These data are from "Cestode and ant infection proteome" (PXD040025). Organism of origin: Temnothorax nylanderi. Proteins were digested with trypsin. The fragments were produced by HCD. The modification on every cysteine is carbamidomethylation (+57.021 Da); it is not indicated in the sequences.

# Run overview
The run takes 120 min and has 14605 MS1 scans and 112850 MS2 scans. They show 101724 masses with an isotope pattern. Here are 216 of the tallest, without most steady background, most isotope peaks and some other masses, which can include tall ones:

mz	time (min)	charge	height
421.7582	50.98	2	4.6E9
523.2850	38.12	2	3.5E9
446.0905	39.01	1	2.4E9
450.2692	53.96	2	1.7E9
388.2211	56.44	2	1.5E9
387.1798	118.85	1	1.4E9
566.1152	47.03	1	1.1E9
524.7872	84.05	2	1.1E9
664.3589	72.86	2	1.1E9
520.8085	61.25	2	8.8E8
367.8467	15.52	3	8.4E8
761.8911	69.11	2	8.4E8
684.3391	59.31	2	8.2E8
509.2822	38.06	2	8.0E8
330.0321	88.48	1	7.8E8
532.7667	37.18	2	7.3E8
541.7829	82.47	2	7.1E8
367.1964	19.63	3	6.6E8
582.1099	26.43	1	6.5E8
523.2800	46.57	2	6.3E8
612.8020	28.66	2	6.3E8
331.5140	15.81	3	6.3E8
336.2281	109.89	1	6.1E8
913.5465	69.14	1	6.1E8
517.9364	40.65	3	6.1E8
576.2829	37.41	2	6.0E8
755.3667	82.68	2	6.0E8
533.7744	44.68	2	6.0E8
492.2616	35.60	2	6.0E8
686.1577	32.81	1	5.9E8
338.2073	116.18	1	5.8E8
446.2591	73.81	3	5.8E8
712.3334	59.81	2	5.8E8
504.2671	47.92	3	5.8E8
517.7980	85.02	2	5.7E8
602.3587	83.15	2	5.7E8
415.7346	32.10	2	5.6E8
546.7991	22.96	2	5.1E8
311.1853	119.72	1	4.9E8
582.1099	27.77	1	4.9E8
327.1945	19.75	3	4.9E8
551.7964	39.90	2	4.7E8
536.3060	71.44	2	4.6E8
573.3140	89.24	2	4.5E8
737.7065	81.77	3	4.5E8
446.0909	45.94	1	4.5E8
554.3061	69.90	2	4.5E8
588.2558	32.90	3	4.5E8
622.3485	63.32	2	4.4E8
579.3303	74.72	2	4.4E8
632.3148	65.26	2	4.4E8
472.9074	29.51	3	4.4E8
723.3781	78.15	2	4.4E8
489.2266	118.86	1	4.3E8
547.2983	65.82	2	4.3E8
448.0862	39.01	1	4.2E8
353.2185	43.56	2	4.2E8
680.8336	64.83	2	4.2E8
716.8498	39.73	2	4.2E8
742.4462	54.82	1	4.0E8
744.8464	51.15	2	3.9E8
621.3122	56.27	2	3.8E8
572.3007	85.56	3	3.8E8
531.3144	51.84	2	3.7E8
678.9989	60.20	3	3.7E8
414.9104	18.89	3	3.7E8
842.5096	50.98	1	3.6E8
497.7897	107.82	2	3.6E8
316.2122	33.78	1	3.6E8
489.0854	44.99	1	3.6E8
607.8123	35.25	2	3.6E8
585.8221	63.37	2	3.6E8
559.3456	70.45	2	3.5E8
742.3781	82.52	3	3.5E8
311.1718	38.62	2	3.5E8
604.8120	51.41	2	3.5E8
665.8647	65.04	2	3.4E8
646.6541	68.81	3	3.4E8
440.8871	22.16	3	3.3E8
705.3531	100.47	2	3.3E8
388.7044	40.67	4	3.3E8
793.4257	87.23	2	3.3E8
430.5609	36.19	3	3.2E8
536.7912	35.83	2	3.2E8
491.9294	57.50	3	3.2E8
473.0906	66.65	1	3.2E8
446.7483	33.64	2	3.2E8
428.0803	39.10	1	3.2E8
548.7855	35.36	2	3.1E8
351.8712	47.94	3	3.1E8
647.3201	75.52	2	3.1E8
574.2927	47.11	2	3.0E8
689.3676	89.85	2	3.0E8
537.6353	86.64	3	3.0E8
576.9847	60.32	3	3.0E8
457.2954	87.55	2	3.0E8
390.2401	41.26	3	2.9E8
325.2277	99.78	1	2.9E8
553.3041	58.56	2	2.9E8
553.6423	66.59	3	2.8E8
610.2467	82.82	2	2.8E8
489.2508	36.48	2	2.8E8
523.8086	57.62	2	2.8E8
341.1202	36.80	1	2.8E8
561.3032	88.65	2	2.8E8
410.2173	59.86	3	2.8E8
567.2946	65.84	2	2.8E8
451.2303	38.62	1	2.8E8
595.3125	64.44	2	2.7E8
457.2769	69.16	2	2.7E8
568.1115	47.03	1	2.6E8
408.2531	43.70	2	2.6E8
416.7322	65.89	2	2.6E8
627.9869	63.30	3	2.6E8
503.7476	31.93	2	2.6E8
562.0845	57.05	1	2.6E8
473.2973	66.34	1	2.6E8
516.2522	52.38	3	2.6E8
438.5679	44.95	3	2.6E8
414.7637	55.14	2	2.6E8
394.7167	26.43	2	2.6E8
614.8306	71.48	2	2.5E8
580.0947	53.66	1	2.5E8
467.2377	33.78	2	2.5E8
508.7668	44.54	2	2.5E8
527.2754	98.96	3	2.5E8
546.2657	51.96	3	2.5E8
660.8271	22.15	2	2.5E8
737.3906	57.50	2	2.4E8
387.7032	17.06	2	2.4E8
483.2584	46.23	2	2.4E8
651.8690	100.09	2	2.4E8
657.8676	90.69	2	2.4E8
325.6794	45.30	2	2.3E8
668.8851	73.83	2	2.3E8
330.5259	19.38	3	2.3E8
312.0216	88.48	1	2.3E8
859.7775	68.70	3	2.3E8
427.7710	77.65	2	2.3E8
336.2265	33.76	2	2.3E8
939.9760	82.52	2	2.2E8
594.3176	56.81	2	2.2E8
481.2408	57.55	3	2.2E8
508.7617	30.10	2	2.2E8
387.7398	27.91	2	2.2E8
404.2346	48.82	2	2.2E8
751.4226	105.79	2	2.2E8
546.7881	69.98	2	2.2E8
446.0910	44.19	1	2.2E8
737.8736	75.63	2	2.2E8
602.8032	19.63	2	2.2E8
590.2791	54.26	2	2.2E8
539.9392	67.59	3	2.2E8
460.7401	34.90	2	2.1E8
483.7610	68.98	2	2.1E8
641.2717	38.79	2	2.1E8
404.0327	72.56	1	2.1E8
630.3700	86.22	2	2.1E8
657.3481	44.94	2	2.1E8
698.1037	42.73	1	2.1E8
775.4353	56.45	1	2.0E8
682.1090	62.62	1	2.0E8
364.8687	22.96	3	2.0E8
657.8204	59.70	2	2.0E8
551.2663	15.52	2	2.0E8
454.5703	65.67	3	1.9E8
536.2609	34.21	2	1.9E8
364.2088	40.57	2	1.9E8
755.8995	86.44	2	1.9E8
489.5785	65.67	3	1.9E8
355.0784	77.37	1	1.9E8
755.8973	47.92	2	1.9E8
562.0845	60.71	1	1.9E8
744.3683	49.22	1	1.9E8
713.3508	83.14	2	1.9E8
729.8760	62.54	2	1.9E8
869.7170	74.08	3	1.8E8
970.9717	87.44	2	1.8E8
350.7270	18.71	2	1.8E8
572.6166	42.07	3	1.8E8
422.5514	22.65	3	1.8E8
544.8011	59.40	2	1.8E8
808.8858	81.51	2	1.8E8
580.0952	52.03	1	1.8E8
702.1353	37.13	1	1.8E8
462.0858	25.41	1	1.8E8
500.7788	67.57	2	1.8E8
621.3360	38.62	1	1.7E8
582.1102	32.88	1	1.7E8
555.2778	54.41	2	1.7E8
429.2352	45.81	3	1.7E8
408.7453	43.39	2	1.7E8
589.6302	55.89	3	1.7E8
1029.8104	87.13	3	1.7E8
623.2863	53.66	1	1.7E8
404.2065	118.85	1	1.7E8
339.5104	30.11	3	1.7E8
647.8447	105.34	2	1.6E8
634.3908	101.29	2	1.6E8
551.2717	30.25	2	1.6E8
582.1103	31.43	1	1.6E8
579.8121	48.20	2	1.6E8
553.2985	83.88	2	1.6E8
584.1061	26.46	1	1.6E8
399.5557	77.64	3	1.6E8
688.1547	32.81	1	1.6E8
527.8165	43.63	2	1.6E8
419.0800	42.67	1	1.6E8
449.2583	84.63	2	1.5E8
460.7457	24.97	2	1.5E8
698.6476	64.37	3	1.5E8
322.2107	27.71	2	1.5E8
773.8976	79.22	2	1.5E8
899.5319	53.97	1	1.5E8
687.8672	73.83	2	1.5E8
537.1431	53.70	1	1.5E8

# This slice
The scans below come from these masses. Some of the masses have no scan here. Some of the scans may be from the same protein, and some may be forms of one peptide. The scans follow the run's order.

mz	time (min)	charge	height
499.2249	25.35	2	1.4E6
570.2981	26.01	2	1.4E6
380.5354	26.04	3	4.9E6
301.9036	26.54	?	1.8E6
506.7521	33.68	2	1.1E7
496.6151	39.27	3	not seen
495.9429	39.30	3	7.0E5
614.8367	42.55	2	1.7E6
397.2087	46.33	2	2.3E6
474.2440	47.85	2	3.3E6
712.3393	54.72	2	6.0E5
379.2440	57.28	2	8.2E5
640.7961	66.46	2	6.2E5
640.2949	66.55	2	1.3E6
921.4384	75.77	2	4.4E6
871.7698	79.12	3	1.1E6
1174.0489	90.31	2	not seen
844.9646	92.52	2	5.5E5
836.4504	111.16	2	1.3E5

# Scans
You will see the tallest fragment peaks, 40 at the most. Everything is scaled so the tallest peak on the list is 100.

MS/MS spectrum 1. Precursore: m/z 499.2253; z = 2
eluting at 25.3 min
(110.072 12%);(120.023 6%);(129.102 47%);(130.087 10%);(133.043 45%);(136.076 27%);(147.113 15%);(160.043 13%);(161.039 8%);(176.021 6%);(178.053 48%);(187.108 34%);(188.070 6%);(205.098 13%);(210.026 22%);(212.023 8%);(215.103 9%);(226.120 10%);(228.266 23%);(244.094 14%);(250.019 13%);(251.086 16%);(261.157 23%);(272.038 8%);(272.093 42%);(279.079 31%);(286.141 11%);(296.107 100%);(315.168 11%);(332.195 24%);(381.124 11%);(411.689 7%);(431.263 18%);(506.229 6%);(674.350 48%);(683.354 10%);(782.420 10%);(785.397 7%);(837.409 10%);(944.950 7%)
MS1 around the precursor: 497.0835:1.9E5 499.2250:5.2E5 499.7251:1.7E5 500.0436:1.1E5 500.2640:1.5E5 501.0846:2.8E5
Interpretation: CYGADVANK (prob. 99%)
From: Medium-chain specific acyl-CoA dehydrogenase, mitochondrial (LOC112463492, A0A6J1QXT8, Temnothorax curvispinosus)
Interpreted peaks: y(1) (147.113); y(2) (261.157); y(3) (332.195); y(4) (431.263); y(7) (674.350); y(8) (837.409); b(3) (381.124); y(1)-H2O (129.102); y(1)-NH3 (130.087); y(3)-NH3 (315.168); a(1) (133.043); a(2) (296.107); int. DV-CO (187.108); int. DV (215.103); int. GAD (244.094); int. ADV (286.141); Imm-Y (136.076)

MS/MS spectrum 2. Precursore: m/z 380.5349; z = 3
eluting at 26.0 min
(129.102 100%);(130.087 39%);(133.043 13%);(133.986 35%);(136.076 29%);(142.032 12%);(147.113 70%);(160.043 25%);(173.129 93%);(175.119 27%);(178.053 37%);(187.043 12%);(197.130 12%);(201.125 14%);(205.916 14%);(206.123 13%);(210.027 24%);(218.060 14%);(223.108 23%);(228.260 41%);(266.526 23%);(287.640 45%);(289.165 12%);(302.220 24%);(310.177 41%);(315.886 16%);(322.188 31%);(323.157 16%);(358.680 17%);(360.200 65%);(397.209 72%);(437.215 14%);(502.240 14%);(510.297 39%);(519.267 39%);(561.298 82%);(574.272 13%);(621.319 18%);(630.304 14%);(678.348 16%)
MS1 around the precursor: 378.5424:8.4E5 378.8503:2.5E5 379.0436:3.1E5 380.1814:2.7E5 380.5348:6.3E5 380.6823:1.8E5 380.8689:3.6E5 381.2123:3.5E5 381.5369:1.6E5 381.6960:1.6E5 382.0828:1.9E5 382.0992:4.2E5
Interpretation: KVGCGQISYK (prob. 99%)
From: Venom allergen 3-like (LOC112465674, A0A6J1R843, Temnothorax curvispinosus)
Interpreted peaks: y(1) (147.113); y(2) (310.177); y(3) (397.209); y(4) (510.297); b(6) (630.304); y(1)-H2O (129.102); y(1)-NH3 (130.087); y(6)-NH3 (678.348); Imm-C(cam) (133.043); Imm-Y (136.076)

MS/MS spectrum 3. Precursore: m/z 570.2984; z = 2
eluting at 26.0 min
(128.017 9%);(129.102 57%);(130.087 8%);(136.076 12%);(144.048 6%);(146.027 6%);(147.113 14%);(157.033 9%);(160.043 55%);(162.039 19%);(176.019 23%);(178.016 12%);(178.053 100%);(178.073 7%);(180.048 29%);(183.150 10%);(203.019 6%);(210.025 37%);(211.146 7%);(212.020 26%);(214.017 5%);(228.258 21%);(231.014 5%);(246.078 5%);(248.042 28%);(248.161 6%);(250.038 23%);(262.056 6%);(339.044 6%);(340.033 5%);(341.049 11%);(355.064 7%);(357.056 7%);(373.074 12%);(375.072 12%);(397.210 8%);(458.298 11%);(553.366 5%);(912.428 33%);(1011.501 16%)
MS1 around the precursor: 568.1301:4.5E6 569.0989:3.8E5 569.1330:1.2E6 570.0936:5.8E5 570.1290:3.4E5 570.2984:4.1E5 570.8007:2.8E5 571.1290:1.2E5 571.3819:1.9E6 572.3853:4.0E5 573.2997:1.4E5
Interpretation: KVGCGQISYK (prob. 90%)
From: Venom allergen 3-like (LOC112465674, A0A6J1R843, Temnothorax curvispinosus)
Interpreted peaks: y(1) (147.113); y(3) (397.210); y(8) (912.428); y(9) (1011.501); y(1)-H2O (129.102); y(1)-NH3 (130.087); b(2)-NH3 (211.146); Imm-Y (136.076)

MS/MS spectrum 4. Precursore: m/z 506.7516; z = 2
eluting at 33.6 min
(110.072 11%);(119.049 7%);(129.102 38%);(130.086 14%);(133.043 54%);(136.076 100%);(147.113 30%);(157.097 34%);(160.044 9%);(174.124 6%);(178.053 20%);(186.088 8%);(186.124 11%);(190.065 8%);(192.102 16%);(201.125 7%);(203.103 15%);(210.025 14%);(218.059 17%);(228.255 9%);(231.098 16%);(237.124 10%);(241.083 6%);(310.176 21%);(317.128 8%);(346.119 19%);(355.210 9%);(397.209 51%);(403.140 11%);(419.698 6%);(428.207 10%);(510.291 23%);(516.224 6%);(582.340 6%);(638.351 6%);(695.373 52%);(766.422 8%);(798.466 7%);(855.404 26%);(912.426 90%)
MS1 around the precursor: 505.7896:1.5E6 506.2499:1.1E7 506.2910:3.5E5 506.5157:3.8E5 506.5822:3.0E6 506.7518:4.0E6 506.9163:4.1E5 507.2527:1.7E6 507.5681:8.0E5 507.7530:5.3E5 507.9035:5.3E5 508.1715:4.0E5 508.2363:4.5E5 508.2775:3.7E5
Interpretation: VGCGQISYK picked at isotope +1 (prob. 99%)
From: Venom allergen 3-like (LOC112465674, A0A6J1R843, Temnothorax curvispinosus)
Interpreted peaks: y(1) (147.113); y(2) (310.176); y(3) (397.209); y(4) (510.291); y(5) (638.351); y(6) (695.373); y(7) (855.404); y(7)^2 (428.207); y(8) (912.426); b(2) (157.097); b(3) (317.128); y(1)-NH3 (130.086); a(2) (129.102); int. GQ (186.088); int. GC-CO (190.065); int. IS (201.125); int. GC (218.059); int. CGQ (346.119); int. GCGQ (403.140); Imm-C(cam) (133.043); Imm-Y (136.076)

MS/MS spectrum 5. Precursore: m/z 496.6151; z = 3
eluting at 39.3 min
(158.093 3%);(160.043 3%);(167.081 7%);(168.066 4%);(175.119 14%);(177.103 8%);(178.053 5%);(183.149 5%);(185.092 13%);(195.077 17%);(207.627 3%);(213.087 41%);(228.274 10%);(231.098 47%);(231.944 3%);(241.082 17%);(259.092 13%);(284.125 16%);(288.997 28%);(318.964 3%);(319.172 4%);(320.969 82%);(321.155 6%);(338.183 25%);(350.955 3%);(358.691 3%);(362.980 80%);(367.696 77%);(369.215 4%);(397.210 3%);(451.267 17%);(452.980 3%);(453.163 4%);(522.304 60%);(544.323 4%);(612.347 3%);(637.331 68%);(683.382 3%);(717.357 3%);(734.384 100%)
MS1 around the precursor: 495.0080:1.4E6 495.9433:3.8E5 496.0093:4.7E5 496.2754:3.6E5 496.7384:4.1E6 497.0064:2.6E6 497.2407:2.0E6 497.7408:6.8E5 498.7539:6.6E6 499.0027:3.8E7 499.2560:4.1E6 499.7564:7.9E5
Interpretation: TRSPVAAASTGLAQR picked at isotope +2 (prob. 40%)
From: Medium-chain specific acyl-CoA dehydrogenase, mitochondrial (LOC112463492, A0A6J1QXT8, Temnothorax curvispinosus), if the peptide is right
Interpreted peaks: y(1) (175.119); y(5) (544.323); b(6) (612.347); b(7) (683.382); y(1)-NH3 (158.093)

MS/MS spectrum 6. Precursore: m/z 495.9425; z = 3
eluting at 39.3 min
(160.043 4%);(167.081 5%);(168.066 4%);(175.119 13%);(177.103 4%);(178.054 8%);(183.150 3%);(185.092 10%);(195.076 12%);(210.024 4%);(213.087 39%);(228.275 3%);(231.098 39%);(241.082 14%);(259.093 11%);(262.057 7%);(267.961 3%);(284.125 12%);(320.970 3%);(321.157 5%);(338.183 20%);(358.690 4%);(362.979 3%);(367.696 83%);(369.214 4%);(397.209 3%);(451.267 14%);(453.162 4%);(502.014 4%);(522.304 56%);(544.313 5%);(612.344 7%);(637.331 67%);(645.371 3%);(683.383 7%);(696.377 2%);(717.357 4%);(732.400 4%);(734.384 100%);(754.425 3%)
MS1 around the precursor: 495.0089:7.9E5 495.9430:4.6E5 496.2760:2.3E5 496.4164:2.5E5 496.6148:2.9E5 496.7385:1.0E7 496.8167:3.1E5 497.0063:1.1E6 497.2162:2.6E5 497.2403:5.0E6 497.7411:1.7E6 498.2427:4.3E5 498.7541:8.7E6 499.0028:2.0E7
Interpretation: TRSPVAAASTGLAQR (prob. 90%)
From: Medium-chain specific acyl-CoA dehydrogenase, mitochondrial (LOC112463492, A0A6J1QXT8, Temnothorax curvispinosus)
Interpreted peaks: y(1) (175.119); y(5) (544.313); y(6) (645.371); y(7) (732.400); b(6) (612.344); b(7) (683.383); b(8) (754.425)
Further peaks fit a co-eluting peptide: EEPDAIYR/2 at m/z 496.74, with b(2) (259.093); y(2) (338.183); y(3) (451.267); y(4) (522.304); y(5) (637.331); y(6) (734.384)

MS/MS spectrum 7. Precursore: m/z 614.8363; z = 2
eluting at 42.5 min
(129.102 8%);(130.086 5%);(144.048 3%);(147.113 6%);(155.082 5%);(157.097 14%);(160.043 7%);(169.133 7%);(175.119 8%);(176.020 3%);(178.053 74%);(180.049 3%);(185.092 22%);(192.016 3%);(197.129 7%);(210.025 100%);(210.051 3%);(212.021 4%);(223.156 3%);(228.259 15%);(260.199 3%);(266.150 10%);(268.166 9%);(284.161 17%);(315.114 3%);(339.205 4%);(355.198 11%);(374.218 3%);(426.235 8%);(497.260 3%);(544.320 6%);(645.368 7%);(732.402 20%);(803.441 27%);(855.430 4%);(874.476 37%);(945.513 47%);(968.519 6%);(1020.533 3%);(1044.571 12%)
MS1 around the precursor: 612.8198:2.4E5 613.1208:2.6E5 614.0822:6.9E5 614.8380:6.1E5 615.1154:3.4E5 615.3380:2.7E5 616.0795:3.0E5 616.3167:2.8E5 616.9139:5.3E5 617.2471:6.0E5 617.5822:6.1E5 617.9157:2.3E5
Against scan 6, this peptide measures about 257.15 Da lighter. Shared peaks include that scan's y(1), y(5), y(6) and y(7). Moved by the same mass: that scan's b(6) to 355.198 (b(4) here), b(7) to 426.235 (b(5) here).
Interpretation: SPVAAASTGLAQR (prob. 99%)
From: Medium-chain specific acyl-CoA dehydrogenase, mitochondrial (LOC112463492, A0A6J1QXT8, Temnothorax curvispinosus)
Interpreted peaks: y(1) (175.119); y(3) (374.218); y(5) (544.320); y(6) (645.368); y(7) (732.402); y(8) (803.441); y(9) (874.476); y(10) (945.513); b(2) (185.092); b(3) (284.161); b(4) (355.198); b(5) (426.235); b(3)-H2O (266.150); a(2) (157.097); int. PV-CO (169.133); int. PV (197.129); int. PVA (268.166); int. PVAA (339.205)

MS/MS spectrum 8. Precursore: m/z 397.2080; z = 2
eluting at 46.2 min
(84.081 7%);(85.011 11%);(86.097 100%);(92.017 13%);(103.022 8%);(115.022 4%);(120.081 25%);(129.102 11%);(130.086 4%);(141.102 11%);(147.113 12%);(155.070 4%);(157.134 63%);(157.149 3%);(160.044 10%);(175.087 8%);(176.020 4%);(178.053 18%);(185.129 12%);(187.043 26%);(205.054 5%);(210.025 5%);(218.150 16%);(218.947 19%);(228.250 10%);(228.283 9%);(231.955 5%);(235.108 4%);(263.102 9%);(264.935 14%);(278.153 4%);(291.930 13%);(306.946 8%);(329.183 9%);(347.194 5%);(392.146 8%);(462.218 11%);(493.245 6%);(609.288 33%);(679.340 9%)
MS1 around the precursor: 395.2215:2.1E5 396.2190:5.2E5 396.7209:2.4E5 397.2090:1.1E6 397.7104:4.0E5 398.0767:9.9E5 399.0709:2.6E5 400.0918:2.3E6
Interpretation: ALFDEAK (prob. 99%)
From: Medium-chain specific acyl-CoA dehydrogenase, mitochondrial (LOC112463492, A0A6J1QXT8, Temnothorax curvispinosus)
Interpreted peaks: y(1) (147.113); y(2) (218.150); y(3) (347.194); y(4) (462.218); y(5) (609.288); b(2) (185.129); y(1)-H2O (129.102); y(1)-NH3 (130.086); y(3)-H2O (329.183); a(2) (157.134); int. FD-CO (235.108); int. FD (263.102); int. FDE (392.146); Imm-K-NH3 (84.081); Imm-L/I (86.097); Imm-F (120.081)

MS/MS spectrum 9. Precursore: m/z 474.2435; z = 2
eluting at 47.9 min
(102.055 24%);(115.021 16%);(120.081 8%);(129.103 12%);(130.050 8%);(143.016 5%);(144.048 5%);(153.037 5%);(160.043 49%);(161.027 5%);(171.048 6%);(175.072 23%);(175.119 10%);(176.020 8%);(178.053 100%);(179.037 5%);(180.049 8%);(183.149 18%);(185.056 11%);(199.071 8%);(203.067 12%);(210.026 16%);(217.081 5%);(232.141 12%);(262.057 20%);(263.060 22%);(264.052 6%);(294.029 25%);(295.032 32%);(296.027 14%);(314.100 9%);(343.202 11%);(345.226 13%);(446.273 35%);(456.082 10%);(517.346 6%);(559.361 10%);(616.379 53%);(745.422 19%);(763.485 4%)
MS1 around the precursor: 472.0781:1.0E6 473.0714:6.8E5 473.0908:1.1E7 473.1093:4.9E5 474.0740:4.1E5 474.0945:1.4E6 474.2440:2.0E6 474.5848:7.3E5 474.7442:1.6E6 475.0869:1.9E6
Interpretation: DSEGLTLGR (prob. 99%)
From: Medium-chain specific acyl-CoA dehydrogenase, mitochondrial (LOC112463492, A0A6J1QXT8, Temnothorax curvispinosus)
Interpreted peaks: y(1) (175.119); y(2) (232.141); y(3) (345.226); y(4) (446.273); y(5) (559.361); y(6) (616.379); y(7) (745.422); b(2) (203.067); b(2)-H2O (185.056); b(3)-H2O (314.100); a(2) (175.072); Imm-E (102.055)

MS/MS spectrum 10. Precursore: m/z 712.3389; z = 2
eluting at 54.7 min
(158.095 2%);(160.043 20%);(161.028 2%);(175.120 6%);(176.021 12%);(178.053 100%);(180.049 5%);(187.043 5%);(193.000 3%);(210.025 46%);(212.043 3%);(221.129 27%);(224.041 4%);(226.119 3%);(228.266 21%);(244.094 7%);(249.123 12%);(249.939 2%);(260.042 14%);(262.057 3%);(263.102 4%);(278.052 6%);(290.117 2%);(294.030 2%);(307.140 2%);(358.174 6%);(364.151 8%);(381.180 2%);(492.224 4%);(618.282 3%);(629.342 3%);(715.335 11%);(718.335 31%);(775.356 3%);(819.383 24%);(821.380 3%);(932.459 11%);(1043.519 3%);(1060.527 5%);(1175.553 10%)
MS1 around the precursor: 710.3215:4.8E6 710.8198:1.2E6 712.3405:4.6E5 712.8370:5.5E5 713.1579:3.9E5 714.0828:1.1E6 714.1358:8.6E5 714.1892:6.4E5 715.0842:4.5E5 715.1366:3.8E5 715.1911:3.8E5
Interpretation: TFDQLTPEESTR (prob. 99%)
From: Reticulocalbin-3 (LOC112468332, A0A6J1RKL3, Temnothorax curvispinosus)
Interpreted peaks: y(1) (175.120); y(6) (718.335); y(7) (819.383); y(8) (932.459); y(9) (1060.527); y(10) (1175.553); b(2) (249.123); b(3) (364.151); y(1)-NH3 (158.095); a(2) (221.129)

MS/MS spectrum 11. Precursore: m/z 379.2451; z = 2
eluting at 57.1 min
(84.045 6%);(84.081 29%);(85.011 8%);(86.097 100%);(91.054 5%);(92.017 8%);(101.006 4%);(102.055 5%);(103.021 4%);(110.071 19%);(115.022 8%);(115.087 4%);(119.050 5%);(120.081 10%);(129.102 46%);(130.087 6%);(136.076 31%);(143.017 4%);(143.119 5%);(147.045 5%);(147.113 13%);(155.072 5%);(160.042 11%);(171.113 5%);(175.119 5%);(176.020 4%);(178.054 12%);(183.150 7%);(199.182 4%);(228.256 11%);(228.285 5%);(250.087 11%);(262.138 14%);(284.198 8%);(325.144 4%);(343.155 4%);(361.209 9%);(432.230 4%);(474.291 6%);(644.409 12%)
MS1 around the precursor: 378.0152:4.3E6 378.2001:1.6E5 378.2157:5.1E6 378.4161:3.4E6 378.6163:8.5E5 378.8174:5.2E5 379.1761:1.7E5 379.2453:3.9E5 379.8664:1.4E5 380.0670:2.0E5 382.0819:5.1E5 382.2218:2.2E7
Interpretation: LGIIVDK (prob. 98%)
From: Reticulocalbin-3 (LOC112468332, A0A6J1RKL3, Temnothorax curvispinosus)
Interpreted peaks: y(1) (147.113); y(2) (262.138); y(3) (361.209); y(4) (474.291); b(2) (171.113); b(3) (284.198); y(1)-H2O (129.102); y(1)-NH3 (130.087); a(2) (143.119); Imm-K-NH3 (84.081); Imm-L/I (86.097)

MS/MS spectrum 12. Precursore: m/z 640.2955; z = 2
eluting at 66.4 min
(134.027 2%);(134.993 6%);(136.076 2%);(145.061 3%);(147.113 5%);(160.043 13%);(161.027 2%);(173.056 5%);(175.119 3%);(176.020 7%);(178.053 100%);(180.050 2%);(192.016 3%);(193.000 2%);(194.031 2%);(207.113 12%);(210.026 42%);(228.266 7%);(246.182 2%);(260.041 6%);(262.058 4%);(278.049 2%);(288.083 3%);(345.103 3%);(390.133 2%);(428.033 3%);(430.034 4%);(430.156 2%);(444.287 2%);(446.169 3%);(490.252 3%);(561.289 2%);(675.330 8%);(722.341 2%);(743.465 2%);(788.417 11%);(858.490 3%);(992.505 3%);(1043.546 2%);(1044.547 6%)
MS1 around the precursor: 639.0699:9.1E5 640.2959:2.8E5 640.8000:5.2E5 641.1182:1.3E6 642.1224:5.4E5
Interpretation: DGDGFLNADEVK (prob. 99%)
From: Reticulocalbin-3 (LOC112468332, A0A6J1RKL3, Temnothorax curvispinosus)
Interpreted peaks: y(1) (147.113); y(2) (246.182); y(4) (490.252); y(5) (561.289); y(6) (675.330); y(7) (788.417); y(9) (992.505); b(2) (173.056); b(3) (288.083); b(4) (345.103); a(2) (145.061)

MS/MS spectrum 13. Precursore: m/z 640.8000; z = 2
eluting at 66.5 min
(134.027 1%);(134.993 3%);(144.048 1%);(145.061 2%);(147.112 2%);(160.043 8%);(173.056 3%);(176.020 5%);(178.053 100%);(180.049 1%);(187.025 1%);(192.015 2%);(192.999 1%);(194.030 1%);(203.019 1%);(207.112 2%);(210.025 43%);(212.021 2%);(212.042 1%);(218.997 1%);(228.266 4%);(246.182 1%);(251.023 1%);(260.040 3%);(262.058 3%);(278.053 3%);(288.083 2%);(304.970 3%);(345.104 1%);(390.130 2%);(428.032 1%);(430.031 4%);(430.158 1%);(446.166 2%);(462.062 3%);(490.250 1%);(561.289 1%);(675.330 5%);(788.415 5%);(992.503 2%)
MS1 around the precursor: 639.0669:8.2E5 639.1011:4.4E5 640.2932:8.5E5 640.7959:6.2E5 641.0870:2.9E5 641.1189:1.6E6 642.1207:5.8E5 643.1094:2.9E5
Interpretation: DGDGFLNADEVK picked at isotope +1 (prob. 90%)
From: Reticulocalbin-3 (LOC112468332, A0A6J1RKL3, Temnothorax curvispinosus)
Interpreted peaks: y(1) (147.112); y(2) (246.182); y(4) (490.250); y(5) (561.289); y(6) (675.330); y(7) (788.415); y(9) (992.503); b(2) (173.056); b(3) (288.083); b(4) (345.104); a(2) (145.061)

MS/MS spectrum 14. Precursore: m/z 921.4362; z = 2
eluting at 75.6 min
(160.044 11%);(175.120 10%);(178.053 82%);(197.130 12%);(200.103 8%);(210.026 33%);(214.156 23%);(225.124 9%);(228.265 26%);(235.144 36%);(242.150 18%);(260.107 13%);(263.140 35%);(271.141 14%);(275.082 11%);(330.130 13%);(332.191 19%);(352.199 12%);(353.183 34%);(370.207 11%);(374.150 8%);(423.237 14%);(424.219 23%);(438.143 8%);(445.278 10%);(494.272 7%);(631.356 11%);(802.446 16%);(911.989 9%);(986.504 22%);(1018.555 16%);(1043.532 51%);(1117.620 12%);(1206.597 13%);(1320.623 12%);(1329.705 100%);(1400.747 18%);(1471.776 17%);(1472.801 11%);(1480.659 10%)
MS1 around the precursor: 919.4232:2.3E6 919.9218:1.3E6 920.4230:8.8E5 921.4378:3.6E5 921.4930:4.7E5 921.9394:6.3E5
Interpretation: YVVCNYGPSGNWIGQK (prob. 99%)
From: Venom allergen 3-like (LOC112465674, A0A6J1R843, Temnothorax curvispinosus)
Interpreted peaks: y(3) (332.191); y(4) (445.278); y(5) (631.356); y(9) (986.504); y(10) (1043.532); y(11) (1206.597); y(12) (1320.623); y(13) (1480.659); b(2) (263.140); a(2) (235.144); int. VCN (374.150); int. CNY (438.143)

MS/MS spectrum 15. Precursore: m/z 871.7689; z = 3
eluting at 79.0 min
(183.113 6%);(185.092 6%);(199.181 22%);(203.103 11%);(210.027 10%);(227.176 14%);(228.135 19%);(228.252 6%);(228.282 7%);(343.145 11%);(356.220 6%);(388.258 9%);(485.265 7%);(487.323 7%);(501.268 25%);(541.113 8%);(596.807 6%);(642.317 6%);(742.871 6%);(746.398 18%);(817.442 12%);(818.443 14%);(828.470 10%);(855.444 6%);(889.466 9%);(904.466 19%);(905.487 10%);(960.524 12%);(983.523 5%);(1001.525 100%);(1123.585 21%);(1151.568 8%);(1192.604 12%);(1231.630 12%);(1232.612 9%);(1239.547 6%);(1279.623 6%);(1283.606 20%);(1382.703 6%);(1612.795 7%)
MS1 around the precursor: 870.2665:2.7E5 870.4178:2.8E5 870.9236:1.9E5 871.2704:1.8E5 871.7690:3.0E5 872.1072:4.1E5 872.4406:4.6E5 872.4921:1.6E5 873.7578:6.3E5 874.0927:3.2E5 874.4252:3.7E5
Interpretation: LLEEPHVAAYCVTEPSAGSDVAGIK (prob. 99%)
From: Medium-chain specific acyl-CoA dehydrogenase, mitochondrial (LOC112463492, A0A6J1QXT8, Temnothorax curvispinosus)
Interpreted peaks: y(4) (388.258); y(5) (487.323); y(8) (746.398); y(9) (817.442); y(10) (904.466); y(11) (1001.525); y(11)^2 (501.268); y(13) (1231.630); b(2) (227.176); b(3) (356.220); b(4) (485.265); b(7) (818.443); b(8) (889.466); b(9) (960.524); b(10) (1123.585); b(11) (1283.606); b(11)^2 (642.317); b(12) (1382.703); b(14) (1612.795); y(11)-H2O (983.523); a(2) (199.181); int. PS (185.092); int. VAG (228.135)

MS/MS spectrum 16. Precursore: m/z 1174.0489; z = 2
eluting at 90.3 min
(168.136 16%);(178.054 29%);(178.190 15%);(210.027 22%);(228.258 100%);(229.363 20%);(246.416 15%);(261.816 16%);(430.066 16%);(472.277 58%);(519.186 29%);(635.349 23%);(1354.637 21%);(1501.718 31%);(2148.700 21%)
Interpretation: CATDAVQVFGGAGFNSEYPVEK picked at isotope +1 (prob. 60%)
From: Medium-chain specific acyl-CoA dehydrogenase, mitochondrial (LOC112463492, A0A6J1QXT8, Temnothorax curvispinosus), if the peptide is right
Interpreted peaks: y(4) (472.277); y(5) (635.349); y(13) (1354.637); y(14) (1501.718); b(5) (519.186)

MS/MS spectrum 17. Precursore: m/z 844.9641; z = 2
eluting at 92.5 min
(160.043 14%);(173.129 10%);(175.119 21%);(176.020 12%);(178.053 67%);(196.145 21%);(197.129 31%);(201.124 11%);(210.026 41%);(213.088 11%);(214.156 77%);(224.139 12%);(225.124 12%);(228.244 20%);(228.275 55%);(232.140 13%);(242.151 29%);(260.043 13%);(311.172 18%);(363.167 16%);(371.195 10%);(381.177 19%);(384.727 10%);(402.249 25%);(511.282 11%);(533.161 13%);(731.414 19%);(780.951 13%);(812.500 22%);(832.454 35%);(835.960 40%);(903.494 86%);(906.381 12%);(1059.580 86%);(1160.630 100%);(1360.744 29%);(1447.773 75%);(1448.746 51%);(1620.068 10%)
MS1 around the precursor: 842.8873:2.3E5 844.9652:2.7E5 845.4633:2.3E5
Interpretation: QISSLTGVATSIEGIGR (prob. 99%)
From: Apolipoprotein D-like (LOC112452419, A0A6J1PG34, Temnothorax curvispinosus)
Interpreted peaks: y(1) (175.119); y(2) (232.140); y(4) (402.249); y(7) (731.414); y(8) (832.454); y(9) (903.494); y(11) (1059.580); y(12) (1160.630); y(14) (1360.744); y(15) (1447.773); b(2) (242.151); b(2)-H2O (224.139); b(2)-NH3 (225.124); b(3)-H2O (311.172); b(5)-H2O (511.282); a(2) (214.156); prec-H2O^2 (835.960); int. IS-CO (173.129); int. IS (201.124)

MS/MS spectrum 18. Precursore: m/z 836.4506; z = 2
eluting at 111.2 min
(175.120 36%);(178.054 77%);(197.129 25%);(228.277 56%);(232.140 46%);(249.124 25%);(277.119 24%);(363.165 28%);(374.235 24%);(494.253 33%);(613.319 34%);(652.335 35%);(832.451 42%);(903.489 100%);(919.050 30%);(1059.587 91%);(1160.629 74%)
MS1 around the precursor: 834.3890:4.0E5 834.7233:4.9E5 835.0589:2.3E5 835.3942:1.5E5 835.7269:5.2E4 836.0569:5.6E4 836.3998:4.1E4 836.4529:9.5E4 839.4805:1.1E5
Compared with scan 17, this peptide measures about 17.03 Da lighter. Recurring here: scan 17's y(1), y(2), y(8), y(9), y(11) and y(12).
Interpretation: (-17.03)-QISSLTGVATSIEGIGR (prob. 90%)
From: Apolipoprotein D-like (LOC112452419, A0A6J1PG34, Temnothorax curvispinosus)
Interpreted peaks: y(1) (175.120); y(2) (232.140); y(8) (832.451); y(9) (903.489); y(11) (1059.587); y(12) (1160.629); b(6) (613.319); b(7)-H2O (652.335); a(2) (197.129)

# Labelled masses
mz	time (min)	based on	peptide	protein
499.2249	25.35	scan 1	CYGADVANK	Medium-chain specific acyl-CoA dehydrogenase, mitochondrial (A0A6J1QXT8)
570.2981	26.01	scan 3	KVGCGQISYK	Venom allergen 3-like (A0A6J1R843)
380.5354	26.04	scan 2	KVGCGQISYK	Venom allergen 3-like (A0A6J1R843)
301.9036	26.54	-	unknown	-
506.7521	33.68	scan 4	VGCGQISYK picked at isotope +1	Venom allergen 3-like (A0A6J1R843)
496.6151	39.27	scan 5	TRSPVAAASTGLAQR picked at isotope +2 (only a guess)	Medium-chain specific acyl-CoA dehydrogenase, mitochondrial (A0A6J1QXT8), if the peptide is right
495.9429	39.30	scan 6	TRSPVAAASTGLAQR	Medium-chain specific acyl-CoA dehydrogenase, mitochondrial (A0A6J1QXT8)
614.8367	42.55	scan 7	SPVAAASTGLAQR	Medium-chain specific acyl-CoA dehydrogenase, mitochondrial (A0A6J1QXT8)
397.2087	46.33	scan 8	ALFDEAK	Medium-chain specific acyl-CoA dehydrogenase, mitochondrial (A0A6J1QXT8)
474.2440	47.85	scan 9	DSEGLTLGR	Medium-chain specific acyl-CoA dehydrogenase, mitochondrial (A0A6J1QXT8)
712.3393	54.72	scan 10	TFDQLTPEESTR	Reticulocalbin-3 (A0A6J1RKL3)
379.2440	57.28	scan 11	LGIIVDK	Reticulocalbin-3 (A0A6J1RKL3)
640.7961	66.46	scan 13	DGDGFLNADEVK picked at isotope +1	Reticulocalbin-3 (A0A6J1RKL3)
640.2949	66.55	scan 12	DGDGFLNADEVK	Reticulocalbin-3 (A0A6J1RKL3)
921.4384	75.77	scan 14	YVVCNYGPSGNWIGQK	Venom allergen 3-like (A0A6J1R843)
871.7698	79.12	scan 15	LLEEPHVAAYCVTEPSAGSDVAGIK	Medium-chain specific acyl-CoA dehydrogenase, mitochondrial (A0A6J1QXT8)
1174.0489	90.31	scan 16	CATDAVQVFGGAGFNSEYPVEK picked at isotope +1 (uncertain)	Medium-chain specific acyl-CoA dehydrogenase, mitochondrial (A0A6J1QXT8), if the peptide is right
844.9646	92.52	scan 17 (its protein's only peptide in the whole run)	QISSLTGVATSIEGIGR	Apolipoprotein D-like (A0A6J1PG34) (rests on one peptide)
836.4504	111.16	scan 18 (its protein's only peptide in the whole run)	(-17.03)-QISSLTGVATSIEGIGR	Apolipoprotein D-like (A0A6J1PG34) (rests on one peptide)

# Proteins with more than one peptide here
- Scans 1, 6, 7, 8, 9 and 15: 6 peptides of Medium-chain specific acyl-CoA dehydrogenase, mitochondrial (LOC112463492, A0A6J1QXT8, Temnothorax curvispinosus). These scans cover residues 141-165, 219-227, 272-286, 352-360 and 407-413 of its 417 residues. Scans 5 and 16 may belong here too.
- Scans 2, 3, 4 and 14: 3 peptides of Venom allergen 3-like (LOC112465674, A0A6J1R843, Temnothorax curvispinosus). These scans cover residues 221-230 and 238-253 of its 259 residues.
- Scans 10, 11, 12 and 13: 3 peptides of Reticulocalbin-3 (LOC112468332, A0A6J1RKL3, Temnothorax curvispinosus). These scans cover residues 64-75, 77-83 and 250-261 of its 321 residues.